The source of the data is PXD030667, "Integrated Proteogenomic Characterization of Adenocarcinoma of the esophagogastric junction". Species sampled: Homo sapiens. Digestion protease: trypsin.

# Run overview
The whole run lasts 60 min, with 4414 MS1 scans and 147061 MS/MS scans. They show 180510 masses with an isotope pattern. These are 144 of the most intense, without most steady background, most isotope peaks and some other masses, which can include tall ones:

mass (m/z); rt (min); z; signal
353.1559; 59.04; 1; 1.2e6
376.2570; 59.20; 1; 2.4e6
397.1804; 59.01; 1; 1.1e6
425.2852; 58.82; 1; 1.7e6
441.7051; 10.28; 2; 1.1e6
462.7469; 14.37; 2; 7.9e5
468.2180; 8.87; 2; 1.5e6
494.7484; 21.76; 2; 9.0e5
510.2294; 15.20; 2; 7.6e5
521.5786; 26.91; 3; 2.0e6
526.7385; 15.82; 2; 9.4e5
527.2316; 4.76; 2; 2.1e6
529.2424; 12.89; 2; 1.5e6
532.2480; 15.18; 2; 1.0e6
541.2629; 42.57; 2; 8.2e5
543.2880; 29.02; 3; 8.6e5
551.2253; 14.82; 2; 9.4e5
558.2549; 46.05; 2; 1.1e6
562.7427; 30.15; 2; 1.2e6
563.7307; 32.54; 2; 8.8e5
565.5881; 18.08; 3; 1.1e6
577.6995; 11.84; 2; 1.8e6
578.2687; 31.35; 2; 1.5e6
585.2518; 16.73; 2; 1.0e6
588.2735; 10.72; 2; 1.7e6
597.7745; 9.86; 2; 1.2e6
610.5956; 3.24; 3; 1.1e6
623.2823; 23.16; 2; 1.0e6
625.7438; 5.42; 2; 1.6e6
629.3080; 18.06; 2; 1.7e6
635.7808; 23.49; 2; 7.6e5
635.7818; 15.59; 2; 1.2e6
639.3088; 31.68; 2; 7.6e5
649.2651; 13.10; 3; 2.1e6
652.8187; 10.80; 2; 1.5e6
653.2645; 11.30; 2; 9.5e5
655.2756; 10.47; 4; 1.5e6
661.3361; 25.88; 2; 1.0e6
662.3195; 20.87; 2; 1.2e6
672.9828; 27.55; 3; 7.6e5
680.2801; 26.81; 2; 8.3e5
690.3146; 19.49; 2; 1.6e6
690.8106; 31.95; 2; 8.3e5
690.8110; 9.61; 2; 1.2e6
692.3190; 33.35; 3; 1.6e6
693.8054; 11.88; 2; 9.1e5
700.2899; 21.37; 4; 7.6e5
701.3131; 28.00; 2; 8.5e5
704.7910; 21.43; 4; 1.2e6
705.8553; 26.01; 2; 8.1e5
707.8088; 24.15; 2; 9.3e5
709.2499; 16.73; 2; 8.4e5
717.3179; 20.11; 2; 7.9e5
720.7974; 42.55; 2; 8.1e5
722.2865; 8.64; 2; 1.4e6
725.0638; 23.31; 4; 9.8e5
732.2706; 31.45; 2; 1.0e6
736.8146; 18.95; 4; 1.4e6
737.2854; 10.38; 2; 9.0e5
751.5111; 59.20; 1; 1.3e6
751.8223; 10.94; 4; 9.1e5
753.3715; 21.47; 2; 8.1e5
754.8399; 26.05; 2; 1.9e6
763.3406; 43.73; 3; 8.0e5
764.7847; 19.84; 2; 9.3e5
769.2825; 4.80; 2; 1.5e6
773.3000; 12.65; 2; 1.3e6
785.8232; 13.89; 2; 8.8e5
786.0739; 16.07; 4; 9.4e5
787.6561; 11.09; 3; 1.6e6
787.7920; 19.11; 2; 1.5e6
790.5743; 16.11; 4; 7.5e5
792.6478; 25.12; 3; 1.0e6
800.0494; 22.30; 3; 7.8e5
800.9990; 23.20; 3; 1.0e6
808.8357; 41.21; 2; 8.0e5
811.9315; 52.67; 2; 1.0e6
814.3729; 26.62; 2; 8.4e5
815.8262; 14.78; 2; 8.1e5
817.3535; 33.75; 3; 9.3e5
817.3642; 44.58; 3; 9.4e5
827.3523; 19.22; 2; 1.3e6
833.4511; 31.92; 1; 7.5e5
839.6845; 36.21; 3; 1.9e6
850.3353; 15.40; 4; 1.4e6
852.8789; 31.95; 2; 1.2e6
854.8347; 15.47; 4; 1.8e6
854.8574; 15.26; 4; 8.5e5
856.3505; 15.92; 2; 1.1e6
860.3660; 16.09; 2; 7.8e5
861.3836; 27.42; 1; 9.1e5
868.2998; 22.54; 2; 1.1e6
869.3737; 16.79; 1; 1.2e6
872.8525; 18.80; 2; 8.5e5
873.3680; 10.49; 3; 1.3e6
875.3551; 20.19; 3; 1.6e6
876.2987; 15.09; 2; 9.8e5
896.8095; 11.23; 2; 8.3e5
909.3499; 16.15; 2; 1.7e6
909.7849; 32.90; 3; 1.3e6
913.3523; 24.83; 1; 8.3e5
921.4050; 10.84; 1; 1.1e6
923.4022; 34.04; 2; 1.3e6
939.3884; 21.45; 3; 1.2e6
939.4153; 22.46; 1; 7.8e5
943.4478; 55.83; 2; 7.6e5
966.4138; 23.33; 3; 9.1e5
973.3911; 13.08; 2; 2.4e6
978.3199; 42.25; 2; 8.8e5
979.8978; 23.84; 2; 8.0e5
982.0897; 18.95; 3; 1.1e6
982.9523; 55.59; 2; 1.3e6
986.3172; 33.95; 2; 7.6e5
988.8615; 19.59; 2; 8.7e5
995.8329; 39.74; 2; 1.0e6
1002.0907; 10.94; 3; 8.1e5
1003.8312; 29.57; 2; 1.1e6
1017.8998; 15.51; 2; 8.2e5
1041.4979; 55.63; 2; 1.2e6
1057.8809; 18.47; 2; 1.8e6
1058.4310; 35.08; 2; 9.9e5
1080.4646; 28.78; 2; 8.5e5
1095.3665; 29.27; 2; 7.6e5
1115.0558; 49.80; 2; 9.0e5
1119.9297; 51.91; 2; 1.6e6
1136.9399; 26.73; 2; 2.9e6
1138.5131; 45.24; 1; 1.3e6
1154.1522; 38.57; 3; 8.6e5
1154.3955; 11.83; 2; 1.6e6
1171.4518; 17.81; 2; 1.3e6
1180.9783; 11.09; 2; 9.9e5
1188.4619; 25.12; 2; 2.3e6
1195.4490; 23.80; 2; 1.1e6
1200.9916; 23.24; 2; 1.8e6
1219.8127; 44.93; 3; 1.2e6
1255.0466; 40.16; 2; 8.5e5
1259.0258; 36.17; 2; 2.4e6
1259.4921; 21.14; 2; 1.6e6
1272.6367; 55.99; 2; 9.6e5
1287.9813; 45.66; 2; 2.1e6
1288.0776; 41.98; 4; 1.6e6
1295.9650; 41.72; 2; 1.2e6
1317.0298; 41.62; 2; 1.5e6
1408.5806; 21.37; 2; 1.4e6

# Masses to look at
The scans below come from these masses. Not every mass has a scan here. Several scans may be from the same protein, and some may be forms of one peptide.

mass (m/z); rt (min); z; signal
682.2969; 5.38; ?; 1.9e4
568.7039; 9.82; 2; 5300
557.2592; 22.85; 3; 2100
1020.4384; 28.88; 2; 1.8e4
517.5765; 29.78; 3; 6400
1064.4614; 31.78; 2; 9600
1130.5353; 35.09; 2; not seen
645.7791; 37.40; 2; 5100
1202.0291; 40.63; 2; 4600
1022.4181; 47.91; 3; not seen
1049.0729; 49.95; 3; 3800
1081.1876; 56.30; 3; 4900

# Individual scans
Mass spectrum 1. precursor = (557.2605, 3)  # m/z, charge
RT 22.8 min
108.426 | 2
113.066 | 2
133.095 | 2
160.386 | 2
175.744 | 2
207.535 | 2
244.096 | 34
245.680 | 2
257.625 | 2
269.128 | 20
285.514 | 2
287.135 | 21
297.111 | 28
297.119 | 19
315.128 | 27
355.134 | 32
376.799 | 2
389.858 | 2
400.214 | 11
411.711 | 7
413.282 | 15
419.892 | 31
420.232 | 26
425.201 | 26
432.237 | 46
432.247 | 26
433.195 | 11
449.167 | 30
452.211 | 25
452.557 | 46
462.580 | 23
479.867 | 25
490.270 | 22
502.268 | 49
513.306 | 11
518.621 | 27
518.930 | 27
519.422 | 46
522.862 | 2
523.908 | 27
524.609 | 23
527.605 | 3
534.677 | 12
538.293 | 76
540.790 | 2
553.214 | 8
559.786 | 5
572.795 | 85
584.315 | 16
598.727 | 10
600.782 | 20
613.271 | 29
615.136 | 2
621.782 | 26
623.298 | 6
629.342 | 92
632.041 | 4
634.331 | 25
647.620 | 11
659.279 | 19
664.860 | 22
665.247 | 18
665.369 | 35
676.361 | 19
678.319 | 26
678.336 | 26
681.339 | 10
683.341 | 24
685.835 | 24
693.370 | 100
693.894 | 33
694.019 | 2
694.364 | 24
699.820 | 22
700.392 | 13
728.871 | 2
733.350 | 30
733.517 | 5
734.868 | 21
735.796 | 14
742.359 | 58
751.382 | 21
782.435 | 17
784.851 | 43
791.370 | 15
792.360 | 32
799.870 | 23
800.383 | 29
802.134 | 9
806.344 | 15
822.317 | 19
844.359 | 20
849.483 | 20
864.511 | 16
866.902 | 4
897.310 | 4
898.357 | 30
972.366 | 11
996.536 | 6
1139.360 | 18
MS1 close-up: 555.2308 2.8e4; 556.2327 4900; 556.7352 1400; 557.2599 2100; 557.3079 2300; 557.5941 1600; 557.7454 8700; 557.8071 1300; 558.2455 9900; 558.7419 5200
Annotated peaks: none made
Putative IDs: no peptide assigned

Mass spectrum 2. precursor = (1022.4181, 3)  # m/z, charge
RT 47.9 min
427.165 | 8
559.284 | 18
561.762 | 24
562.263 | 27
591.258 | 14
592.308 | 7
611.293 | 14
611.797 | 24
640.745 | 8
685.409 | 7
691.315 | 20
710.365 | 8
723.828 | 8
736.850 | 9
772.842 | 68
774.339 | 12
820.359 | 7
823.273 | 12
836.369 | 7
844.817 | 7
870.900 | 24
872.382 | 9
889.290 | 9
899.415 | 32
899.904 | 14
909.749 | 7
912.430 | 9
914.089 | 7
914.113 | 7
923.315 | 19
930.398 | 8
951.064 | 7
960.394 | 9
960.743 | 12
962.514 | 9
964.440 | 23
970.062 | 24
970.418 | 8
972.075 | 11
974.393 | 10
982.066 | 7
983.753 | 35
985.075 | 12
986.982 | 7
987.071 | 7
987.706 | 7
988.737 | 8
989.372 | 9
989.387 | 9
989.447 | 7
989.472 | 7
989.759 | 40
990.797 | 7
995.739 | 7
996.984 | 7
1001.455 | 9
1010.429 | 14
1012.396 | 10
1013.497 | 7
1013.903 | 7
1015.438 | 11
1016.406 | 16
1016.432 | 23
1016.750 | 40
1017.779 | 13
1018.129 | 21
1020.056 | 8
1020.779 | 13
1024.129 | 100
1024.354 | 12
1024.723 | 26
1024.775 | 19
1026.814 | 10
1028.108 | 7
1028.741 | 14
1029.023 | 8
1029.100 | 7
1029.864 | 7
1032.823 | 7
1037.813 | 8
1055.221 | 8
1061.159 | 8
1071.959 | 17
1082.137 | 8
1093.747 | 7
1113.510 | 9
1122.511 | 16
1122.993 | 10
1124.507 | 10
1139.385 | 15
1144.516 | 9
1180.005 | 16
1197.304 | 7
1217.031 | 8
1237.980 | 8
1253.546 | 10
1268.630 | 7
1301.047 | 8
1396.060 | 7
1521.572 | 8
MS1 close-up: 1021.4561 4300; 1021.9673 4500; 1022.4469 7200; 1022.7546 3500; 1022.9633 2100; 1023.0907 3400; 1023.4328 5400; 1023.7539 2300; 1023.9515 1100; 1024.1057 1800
Annotated peaks:
559.284,y5
561.762,y10++
562.263,y10++ isotope
611.293,y11++
691.315,y12++
772.842,y13++
870.900,y15++
899.415,y16++
923.315,b8
989.759,parent-H3PO4+++
1016.406,parent-H2O+++
1016.750,parent-NH3+++
1024.354,b9
1071.959,y19++
1122.511,y10
1139.385,b10
1180.005,y21++
1253.546,y22++
1521.572,b14
Putative IDs:
1. ASFS[Phospho]SFDTTDEGPVYC[Carbamidomethyl]VPHEEAPAESR, 0.35
2. AS[Phospho]FSSFDTTDEGPVYC[Carbamidomethyl]VPHEEAPAESR, 0.35
3. ASFSS[Phospho]FDTTDEGPVYC[Carbamidomethyl]VPHEEAPAESR, 0.20
Source protein: Scavenger receptor class F member 2 (SCARF2, Q96GP6)

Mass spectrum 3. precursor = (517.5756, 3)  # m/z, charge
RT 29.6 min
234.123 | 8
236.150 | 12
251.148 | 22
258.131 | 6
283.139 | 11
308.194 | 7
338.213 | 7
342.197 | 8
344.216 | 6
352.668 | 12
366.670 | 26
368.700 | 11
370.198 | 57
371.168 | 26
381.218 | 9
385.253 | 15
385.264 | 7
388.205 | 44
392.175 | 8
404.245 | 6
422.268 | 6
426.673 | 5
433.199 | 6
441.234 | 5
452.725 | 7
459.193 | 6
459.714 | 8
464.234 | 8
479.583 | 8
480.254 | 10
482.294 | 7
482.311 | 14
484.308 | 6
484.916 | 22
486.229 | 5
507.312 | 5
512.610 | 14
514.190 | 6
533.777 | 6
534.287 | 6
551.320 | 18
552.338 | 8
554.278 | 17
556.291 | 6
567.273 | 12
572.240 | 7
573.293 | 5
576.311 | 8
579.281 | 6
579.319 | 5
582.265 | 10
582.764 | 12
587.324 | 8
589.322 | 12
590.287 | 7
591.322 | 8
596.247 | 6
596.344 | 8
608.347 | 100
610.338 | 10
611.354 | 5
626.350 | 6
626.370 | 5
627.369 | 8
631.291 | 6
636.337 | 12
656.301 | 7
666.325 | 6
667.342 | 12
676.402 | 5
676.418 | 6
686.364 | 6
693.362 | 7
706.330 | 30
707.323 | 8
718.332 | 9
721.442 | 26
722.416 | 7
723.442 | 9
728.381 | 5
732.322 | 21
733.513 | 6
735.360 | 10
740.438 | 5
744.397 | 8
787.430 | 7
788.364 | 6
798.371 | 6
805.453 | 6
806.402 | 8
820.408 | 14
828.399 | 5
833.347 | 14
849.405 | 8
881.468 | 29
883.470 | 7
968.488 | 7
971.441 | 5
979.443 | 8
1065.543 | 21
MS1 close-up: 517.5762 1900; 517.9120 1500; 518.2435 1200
Annotated peaks:
251.148,b2
308.194,internal PPL
366.670,b6++
370.198,b3-H2O
385.253,y3
388.205,b3
441.234,y8-H3PO4++
482.311,y4
484.916,parent-H3PO4+++
486.229,b9-H3PO4++
551.320,y5-H3PO4
554.278,b5-H2O
582.265,y10++
582.764,y10++ isotope
608.347,y6-H3PO4
631.291,y5-H2O
706.330,y6
721.442,y7-H3PO4
732.322,b6
881.468,y8-H3PO4
968.488,y9-H3PO4
971.441,b9-H3PO4
979.443,y8
1065.543,y10-H3PO4
Putative IDs:
1. HLHPSC[Carbamidomethyl]LGS[Phospho]PPLR, 0.99
Source protein: Growth factor receptor-bound protein 7 (GRB7, Q14451)

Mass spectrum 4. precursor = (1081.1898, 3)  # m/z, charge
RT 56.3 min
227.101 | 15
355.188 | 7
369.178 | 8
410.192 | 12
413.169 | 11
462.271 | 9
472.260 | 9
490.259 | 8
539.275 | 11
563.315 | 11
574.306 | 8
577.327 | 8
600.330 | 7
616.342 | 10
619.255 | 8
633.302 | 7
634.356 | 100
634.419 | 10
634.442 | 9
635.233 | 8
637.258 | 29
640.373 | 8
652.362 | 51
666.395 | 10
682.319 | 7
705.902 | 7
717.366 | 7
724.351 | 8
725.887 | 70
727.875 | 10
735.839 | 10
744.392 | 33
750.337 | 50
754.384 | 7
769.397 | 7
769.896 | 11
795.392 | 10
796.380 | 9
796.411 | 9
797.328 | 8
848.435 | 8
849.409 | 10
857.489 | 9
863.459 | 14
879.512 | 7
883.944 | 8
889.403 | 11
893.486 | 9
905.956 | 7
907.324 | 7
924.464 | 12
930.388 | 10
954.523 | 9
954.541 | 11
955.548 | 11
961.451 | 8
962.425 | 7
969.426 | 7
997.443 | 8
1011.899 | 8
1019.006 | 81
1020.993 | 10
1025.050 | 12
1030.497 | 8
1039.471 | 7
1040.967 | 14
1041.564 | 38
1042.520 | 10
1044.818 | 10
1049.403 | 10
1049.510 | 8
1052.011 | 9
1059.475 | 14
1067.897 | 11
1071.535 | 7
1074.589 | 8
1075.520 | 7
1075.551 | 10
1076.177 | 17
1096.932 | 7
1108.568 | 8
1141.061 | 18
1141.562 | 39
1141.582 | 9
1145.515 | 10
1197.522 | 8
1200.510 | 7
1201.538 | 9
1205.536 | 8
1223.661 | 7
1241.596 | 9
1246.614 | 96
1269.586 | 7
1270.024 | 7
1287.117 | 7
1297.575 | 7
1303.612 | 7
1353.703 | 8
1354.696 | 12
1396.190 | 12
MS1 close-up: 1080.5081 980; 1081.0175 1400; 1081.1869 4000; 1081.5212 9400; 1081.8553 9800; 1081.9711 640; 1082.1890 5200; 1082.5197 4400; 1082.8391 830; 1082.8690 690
Annotated peaks:
227.101,internal PE
369.178,internal SPPS
539.275,b6-H3PO4
619.255,b6-H2O
637.258,b6
652.362,b7-H3PO4
682.319,internal PNPFPE
717.366,y15-NH3++
725.887,y15++
744.392,y8
750.337,b7
769.397,y16++
769.896,y16++ isotope
849.409,y17++
857.489,y9
863.459,b9-H3PO4
905.956,y18++
954.541,y10
955.548,y10 isotope
961.451,b9
1019.006,y20++
1041.564,y11
1075.520,parent-NH3+++
1141.061,y22++
1141.562,y22++ isotope
1205.536,b11
1246.614,y24++
1353.703,y14
1354.696,y14 isotope
Putative IDs:
1. ATS[Phospho]LPSIPNPFPELC[Carbamidomethyl]SPPSQSPILGGPSSAR, 0.65
2. AT[Phospho]SLPSIPNPFPELC[Carbamidomethyl]SPPSQSPILGGPSSAR, 0.15
3. ATSLPS[Phospho]IPNPFPELC[Carbamidomethyl]SPPSQSPILGGPSSAR, 0.10
Source protein: Growth factor receptor-bound protein 7 (GRB7, Q14451)

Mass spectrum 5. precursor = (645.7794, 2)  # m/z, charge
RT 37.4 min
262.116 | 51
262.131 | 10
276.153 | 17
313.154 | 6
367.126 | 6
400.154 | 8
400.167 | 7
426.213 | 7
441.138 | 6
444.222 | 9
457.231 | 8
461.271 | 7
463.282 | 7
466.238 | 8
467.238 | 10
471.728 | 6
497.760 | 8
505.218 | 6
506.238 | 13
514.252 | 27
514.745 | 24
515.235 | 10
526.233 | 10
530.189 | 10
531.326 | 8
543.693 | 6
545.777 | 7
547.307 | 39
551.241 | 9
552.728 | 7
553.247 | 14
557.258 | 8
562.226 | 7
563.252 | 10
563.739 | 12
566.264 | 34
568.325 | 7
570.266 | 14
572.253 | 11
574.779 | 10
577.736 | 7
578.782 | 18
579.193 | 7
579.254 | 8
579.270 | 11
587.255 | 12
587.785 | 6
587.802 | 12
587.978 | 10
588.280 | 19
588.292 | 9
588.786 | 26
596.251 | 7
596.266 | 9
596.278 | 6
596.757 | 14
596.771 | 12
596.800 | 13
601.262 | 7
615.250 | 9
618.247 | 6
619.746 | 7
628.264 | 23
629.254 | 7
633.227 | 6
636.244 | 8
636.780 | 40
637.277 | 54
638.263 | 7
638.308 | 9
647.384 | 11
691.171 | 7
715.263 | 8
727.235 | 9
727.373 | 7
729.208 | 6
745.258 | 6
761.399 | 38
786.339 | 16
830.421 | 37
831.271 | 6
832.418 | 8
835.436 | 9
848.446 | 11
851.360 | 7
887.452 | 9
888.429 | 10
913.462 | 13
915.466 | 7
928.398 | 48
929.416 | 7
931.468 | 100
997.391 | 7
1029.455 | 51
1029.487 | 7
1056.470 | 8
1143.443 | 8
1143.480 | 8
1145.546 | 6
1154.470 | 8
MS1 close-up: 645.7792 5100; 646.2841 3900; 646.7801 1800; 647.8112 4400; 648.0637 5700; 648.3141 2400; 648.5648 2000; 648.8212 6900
Annotated peaks:
262.116,b2
276.153,y2
466.238,y9-H3PO4++
515.235,y9++
547.307,y5
563.252,y10-H2O++
563.739,y10-NH3++
572.253,y10++
596.800,parent-H3PO4++
636.780,parent-H2O++
637.277,parent-NH3++
727.235,b6-NH3
761.399,y7
830.421,y8-H3PO4
928.398,y8
931.468,y9-H3PO4
997.391,b9-H2O
1029.455,y9
1143.480,y10
Putative IDs:
1. FNTS[Phospho]DVSAIEK, 0.95
Source protein: Hexokinase-1 (HK1, P19367)

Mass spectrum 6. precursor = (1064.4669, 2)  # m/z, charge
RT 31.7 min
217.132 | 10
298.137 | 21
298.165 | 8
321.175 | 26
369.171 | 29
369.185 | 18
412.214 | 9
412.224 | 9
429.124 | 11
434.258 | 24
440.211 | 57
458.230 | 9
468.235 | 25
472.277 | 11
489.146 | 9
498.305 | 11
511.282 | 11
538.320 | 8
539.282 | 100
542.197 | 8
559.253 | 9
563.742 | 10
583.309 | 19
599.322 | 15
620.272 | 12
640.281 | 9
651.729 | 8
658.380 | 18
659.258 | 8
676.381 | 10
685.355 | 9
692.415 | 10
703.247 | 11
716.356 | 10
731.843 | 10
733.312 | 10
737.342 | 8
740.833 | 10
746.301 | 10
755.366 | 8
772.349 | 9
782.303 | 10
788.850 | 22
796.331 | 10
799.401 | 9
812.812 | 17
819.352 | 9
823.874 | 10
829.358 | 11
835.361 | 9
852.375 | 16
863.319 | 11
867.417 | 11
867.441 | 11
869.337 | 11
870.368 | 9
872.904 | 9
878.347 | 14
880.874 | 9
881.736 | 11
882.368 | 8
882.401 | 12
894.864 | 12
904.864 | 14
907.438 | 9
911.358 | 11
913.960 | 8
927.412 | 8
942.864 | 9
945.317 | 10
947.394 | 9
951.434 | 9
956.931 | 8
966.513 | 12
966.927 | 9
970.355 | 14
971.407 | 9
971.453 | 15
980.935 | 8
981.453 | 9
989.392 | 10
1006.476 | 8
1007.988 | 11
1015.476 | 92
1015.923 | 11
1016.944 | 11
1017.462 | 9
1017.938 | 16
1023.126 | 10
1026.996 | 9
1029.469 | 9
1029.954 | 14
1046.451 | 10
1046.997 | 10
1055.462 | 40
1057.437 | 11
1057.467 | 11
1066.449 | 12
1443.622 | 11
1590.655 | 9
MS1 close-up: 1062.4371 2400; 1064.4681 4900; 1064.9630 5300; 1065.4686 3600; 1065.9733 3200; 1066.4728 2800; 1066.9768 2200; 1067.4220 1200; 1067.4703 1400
Annotated peaks:
298.137,b3
321.175,y3
369.171,b4
412.214,a5
434.258,y4
440.211,b5
511.282,a6
539.282,b6
620.272,b13-H3PO4++
658.380,y6-H2O
676.381,y6
737.342,b8-H2O
755.366,b8
782.303,b15-H2O++
852.375,b9-H2O
870.368,b9
927.412,b10
971.407,y18-H2O++
1015.476,parent-H3PO4++
1055.462,parent-H2O++
Putative IDs:
1. APEAAVSEDGKS[Phospho]DDELLSSK, 0.85
2. APEAAVS[Phospho]EDGKSDDELLSSK, 0.10
Source protein: Neuron navigator 1 (NAV1, Q8NEY1)

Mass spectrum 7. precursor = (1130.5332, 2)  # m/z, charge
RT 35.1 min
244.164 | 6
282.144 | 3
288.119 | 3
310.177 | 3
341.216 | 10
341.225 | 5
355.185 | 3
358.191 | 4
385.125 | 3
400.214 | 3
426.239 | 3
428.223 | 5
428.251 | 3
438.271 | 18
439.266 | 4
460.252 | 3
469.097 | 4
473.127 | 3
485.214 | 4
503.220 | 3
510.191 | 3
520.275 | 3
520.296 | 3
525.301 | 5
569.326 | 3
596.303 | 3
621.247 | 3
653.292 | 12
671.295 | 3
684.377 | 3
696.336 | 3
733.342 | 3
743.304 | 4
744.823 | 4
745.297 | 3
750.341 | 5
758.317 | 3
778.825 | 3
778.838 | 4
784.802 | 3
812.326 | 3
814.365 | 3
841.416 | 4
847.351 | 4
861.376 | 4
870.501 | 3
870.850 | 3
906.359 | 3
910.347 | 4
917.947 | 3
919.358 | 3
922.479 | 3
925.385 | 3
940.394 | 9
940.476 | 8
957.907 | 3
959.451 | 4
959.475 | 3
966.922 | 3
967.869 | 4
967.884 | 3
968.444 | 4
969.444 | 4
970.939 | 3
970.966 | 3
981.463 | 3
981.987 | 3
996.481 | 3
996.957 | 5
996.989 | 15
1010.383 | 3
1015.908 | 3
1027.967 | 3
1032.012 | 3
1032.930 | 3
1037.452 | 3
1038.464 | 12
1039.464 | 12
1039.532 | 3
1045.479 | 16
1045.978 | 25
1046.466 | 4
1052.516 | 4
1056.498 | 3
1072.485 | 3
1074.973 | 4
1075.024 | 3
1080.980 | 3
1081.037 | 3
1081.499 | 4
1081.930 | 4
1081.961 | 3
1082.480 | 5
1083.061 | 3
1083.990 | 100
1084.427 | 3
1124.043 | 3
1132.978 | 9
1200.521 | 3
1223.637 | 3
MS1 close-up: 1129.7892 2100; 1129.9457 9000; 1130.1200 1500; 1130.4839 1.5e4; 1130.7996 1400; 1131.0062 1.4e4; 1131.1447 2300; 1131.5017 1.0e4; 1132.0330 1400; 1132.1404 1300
Annotated peaks:
428.223,y4-H3PO4
596.303,b7
653.292,y13-NH3++
841.416,b10
940.476,y10-H3PO4
959.451,y20-H2O++
968.444,y20++
996.481,y22-H3PO4++
996.957,y21++
1032.012,y23-H3PO4++
1038.464,y10
1039.464,y10 isotope
1045.479,y22++
1045.978,y22++ isotope
1072.485,y23-NH3++
Putative IDs:
1. VAPGPSSGSTPGQVPGSSALSS[Phospho]PR, 0.70
2. VAPGPSSGSTPGQVPGSSALS[Phospho]SPR, 0.15
Source protein: Neuron navigator 1 (NAV1, Q8NEY1)

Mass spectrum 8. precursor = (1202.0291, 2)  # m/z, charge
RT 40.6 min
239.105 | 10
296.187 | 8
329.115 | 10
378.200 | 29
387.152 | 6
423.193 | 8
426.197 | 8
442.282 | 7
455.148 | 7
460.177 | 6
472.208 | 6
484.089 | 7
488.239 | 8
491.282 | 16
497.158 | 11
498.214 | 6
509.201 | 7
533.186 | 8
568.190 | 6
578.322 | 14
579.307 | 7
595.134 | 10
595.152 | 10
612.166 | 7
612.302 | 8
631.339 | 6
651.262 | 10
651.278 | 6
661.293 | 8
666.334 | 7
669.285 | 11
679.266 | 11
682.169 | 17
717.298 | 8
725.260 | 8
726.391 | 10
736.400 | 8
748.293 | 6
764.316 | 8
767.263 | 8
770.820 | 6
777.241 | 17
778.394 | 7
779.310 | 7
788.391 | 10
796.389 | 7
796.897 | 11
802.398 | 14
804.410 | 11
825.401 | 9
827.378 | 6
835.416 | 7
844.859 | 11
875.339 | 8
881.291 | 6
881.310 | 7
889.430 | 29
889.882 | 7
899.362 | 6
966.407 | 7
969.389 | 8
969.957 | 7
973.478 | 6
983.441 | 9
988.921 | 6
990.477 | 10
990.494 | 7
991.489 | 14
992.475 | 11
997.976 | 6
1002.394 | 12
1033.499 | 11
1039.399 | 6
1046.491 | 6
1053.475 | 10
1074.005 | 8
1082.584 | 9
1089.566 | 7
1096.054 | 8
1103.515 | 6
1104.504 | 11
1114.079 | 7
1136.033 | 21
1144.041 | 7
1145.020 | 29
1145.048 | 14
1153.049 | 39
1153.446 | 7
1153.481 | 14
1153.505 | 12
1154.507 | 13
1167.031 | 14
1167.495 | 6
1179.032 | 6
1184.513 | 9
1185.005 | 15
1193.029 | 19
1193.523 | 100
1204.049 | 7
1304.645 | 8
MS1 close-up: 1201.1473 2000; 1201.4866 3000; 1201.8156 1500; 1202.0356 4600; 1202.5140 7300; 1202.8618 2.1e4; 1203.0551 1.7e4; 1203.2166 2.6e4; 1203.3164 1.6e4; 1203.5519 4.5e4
Annotated peaks:
378.200,y4
491.282,y5
578.322,y6
595.134,b5-NH3
612.166,b5
682.169,b6-NH3
796.389,y16++
796.897,y16++ isotope
802.398,y8
881.310,b8-H2O
889.430,y9
973.478,y10-NH3
990.477,y10
1153.049,parent-H3PO4++
1193.029,parent-H2O++
1193.523,parent-NH3++
1304.645,y13
Putative IDs:
1. QNS[Phospho]SDSISSLNSITSHSSIGSSK, 0.50
2. QNSS[Phospho]DSISSLNSITSHSSIGSSK, 0.35
Source protein: Neuron navigator 1 (NAV1, Q8NEY1)

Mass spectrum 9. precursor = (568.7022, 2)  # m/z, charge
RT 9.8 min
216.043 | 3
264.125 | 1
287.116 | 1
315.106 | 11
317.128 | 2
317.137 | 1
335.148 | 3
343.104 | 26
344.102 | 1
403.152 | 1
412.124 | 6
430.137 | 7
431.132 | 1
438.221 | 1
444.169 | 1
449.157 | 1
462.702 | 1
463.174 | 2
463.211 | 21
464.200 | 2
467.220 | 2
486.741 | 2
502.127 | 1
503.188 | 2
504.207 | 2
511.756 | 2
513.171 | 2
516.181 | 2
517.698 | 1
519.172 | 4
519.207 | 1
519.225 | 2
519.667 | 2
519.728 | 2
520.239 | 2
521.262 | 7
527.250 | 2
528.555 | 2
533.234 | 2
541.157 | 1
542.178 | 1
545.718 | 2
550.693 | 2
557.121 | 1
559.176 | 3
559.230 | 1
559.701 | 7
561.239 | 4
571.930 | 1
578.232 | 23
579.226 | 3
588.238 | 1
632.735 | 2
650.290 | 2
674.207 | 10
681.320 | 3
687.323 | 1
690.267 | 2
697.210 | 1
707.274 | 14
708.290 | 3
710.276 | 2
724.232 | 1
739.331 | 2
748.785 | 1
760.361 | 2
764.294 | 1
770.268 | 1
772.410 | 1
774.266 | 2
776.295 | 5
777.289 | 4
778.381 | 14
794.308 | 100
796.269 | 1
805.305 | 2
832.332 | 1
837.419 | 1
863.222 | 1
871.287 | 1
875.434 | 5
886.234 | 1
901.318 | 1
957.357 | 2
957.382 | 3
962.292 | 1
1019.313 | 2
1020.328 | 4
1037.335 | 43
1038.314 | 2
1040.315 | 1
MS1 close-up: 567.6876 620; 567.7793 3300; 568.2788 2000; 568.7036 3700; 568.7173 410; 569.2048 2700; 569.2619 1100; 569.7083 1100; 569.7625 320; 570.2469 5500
Annotated peaks:
315.106,a2
317.137,y2-H2O
335.148,y2
343.104,b2
412.124,b3-H2O
430.137,b3
463.211,y4
519.172,y8++
559.176,b4
559.701,parent-H2O++
578.232,y5
674.207,b5
707.274,y6
776.295,y7-H2O
794.308,y7
962.292,b8
1037.335,y8
Putative IDs:
1. VY[Phospho]SEDGAC[Carbamidomethyl]R, 0.99
Source protein: Growth factor receptor-bound protein 7 (GRB7, Q14451)

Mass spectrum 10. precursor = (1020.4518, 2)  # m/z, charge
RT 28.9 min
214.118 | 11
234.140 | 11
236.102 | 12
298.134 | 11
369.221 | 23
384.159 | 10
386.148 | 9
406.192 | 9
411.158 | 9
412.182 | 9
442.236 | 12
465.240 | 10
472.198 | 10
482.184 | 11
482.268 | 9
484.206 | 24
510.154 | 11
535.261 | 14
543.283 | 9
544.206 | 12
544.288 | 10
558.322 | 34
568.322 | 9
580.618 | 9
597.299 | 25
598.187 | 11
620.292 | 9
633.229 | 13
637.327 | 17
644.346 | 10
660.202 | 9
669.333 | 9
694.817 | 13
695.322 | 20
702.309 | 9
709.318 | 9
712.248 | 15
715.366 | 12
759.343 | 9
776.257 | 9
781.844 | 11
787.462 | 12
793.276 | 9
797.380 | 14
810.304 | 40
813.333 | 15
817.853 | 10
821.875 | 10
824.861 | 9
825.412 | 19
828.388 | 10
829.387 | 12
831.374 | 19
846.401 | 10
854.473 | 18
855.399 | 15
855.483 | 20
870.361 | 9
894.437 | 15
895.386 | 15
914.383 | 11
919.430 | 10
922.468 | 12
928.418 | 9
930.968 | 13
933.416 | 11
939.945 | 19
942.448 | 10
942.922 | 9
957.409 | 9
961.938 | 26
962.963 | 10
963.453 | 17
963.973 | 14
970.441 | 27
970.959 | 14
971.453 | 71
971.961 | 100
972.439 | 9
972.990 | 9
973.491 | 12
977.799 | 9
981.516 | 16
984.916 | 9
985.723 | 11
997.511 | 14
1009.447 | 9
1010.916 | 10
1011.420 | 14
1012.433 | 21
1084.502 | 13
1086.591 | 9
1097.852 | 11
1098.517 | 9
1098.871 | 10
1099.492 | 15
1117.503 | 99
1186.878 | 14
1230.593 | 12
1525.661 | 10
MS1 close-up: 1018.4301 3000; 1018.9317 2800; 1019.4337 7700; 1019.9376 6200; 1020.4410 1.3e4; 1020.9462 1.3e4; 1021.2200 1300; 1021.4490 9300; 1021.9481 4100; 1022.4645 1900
Annotated peaks:
214.118,b2
234.140,y2
442.236,y4
484.206,b5-H3PO4
510.154,internal NS[Phospho]LD
543.283,y5
597.299,b6-H3PO4
644.346,y6
793.276,b7-NH3
810.304,b7
825.412,b8-H3PO4
828.388,y8-H2O
846.401,y8
870.361,y16++
922.468,b9-H3PO4
933.416,y9
971.453,parent-H3PO4++
971.961,parent-H3PO4++ isotope
1011.420,parent-H2O++
1099.492,y11-H2O
1117.503,y11
1230.593,y12
Putative IDs:
1. VNSNS[Phospho]LDLPSSSDTTHASK, 0.80
2. VNS[Phospho]NSLDLPSSSDTTHASK, 0.20
Source protein: Neuron navigator 1 (NAV1, Q8NEY1)

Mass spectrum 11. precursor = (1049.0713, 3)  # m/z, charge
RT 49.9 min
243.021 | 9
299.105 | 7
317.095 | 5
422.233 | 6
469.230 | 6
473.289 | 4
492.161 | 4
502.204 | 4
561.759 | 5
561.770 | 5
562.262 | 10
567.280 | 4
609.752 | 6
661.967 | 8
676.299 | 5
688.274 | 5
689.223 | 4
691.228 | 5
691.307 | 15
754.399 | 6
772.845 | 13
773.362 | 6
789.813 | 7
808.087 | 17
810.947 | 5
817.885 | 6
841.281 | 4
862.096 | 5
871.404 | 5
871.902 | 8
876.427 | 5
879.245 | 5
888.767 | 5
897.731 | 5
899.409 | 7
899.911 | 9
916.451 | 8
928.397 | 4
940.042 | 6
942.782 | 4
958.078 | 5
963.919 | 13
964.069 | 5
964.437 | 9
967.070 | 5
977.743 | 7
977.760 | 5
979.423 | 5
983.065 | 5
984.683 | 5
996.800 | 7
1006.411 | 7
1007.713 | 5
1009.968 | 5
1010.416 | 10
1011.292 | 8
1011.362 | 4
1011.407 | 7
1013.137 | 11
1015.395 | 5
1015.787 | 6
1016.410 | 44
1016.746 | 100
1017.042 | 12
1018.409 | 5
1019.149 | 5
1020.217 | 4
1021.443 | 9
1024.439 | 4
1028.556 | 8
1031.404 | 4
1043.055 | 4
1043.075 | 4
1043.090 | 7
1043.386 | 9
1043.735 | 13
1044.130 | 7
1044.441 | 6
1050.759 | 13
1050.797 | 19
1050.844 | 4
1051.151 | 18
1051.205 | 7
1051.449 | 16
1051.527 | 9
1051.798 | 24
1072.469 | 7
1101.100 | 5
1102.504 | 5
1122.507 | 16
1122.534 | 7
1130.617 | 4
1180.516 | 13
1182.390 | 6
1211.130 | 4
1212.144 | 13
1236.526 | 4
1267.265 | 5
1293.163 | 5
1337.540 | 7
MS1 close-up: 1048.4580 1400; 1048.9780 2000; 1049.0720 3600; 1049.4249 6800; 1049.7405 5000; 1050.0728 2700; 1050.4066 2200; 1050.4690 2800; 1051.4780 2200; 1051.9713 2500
Annotated peaks:
561.759,y10++
689.223,b6-H3PO4
691.307,y12++
772.845,y13++
899.409,y16++
899.911,y16++ isotope
1016.410,parent-H3PO4+++
1016.746,parent-H3PO4+++ isotope
1021.443,y18++
1043.075,parent-H2O+++
1043.386,parent-NH3+++
1122.507,y10
Putative IDs:
1. ASFS[Phospho]S[Phospho]FDTTDEGPVYC[Carbamidomethyl]VPHEEAPAESR, 0.25
2. AS[Phospho]FSS[Phospho]FDTTDEGPVYC[Carbamidomethyl]VPHEEAPAESR, 0.20
3. AS[Phospho]FS[Phospho]SFDTTDEGPVYC[Carbamidomethyl]VPHEEAPAESR, 0.20
4. ASFS[Phospho]SFDT[Phospho]TDEGPVYC[Carbamidomethyl]VPHEEAPAESR, 0.05
Source protein: Scavenger receptor class F member 2 (SCARF2, Q96GP6), if the peptide is right

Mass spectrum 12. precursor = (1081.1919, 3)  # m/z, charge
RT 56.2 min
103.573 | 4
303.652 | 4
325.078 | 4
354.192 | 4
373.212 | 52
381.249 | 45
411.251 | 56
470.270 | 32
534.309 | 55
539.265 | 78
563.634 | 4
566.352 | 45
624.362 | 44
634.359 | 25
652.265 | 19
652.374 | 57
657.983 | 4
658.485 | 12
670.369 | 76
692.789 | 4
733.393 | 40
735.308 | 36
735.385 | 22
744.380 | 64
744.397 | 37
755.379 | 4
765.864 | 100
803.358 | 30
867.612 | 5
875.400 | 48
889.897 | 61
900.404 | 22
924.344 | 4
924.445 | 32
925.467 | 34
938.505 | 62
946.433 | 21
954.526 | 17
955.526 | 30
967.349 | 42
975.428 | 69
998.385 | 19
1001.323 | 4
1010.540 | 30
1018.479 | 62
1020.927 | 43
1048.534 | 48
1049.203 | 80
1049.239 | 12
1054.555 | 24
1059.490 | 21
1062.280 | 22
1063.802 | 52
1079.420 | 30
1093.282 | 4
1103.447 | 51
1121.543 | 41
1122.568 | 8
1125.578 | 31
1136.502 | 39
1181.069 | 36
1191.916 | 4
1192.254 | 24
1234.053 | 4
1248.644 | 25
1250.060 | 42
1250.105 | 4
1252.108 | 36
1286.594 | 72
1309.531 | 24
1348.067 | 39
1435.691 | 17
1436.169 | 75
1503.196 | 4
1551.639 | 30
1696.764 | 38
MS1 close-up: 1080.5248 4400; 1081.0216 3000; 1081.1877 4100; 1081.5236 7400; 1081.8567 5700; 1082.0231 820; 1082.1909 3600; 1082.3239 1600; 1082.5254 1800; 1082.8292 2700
Annotated peaks:
373.212,b4
381.249,internal PILG
470.270,b5
652.374,b7-H2O
670.369,b7
744.397,y8
765.864,y15++
954.526,y10
1048.534,parent-H3PO4+++
1121.543,y11
1125.578,b11
1181.069,y22++
1286.594,y24++
Putative IDs:
1. ATSLPSIPNPFPELC[Carbamidomethyl]SPPSQS[Phospho]PILGGPSSAR, 0.85
Source protein: Growth factor receptor-bound protein 7 (GRB7, Q14451)

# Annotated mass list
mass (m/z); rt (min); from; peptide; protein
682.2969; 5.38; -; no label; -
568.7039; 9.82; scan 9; VY[Phospho]SEDGAC[Carbamidomethyl]R; GRB7
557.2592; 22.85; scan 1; no label; -
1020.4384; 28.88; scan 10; VNSNS[Phospho]LDLPSSSDTTHASK (site uncertain); NAV1
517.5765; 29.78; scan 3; HLHPSC[Carbamidomethyl]LGS[Phospho]PPLR; GRB7
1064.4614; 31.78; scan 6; APEAAVSEDGKS[Phospho]DDELLSSK (site uncertain); NAV1
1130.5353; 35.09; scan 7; VAPGPSSGSTPGQVPGSSALSS[Phospho]PR (site uncertain); NAV1
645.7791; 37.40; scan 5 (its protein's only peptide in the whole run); FNTS[Phospho]DVSAIEK; HK1 (rests on one peptide)
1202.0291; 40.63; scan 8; QNS[Phospho]SDSISSLNSITSHSSIGSSK (site uncertain); NAV1
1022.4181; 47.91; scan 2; ASFS[Phospho]SFDTTDEGPVYC[Carbamidomethyl]VPHEEAPAESR (site uncertain); SCARF2
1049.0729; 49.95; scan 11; ASFS[Phospho]S[Phospho]FDTTDEGPVYC[Carbamidomethyl]VPHEEAPAESR (only a guess); SCARF2, if the peptide is right
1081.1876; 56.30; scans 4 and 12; ATSLPSIPNPFPELC[Carbamidomethyl]SPPSQS[Phospho]PILGGPSSAR; GRB7

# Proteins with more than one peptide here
- Scans 3, 4, 9 and 12: 3 peptides of Growth factor receptor-bound protein 7 (GRB7, Q14451). These scans cover residues 61-91, 106-114 and 353-365 of its 532 residues.
- Scans 6, 7, 8 and 10: 4 peptides of Neuron navigator 1 (NAV1, Q8NEY1). These scans cover residues 188-207, 804-822, 1179-1201 and 1361-1384 of its 1877 residues.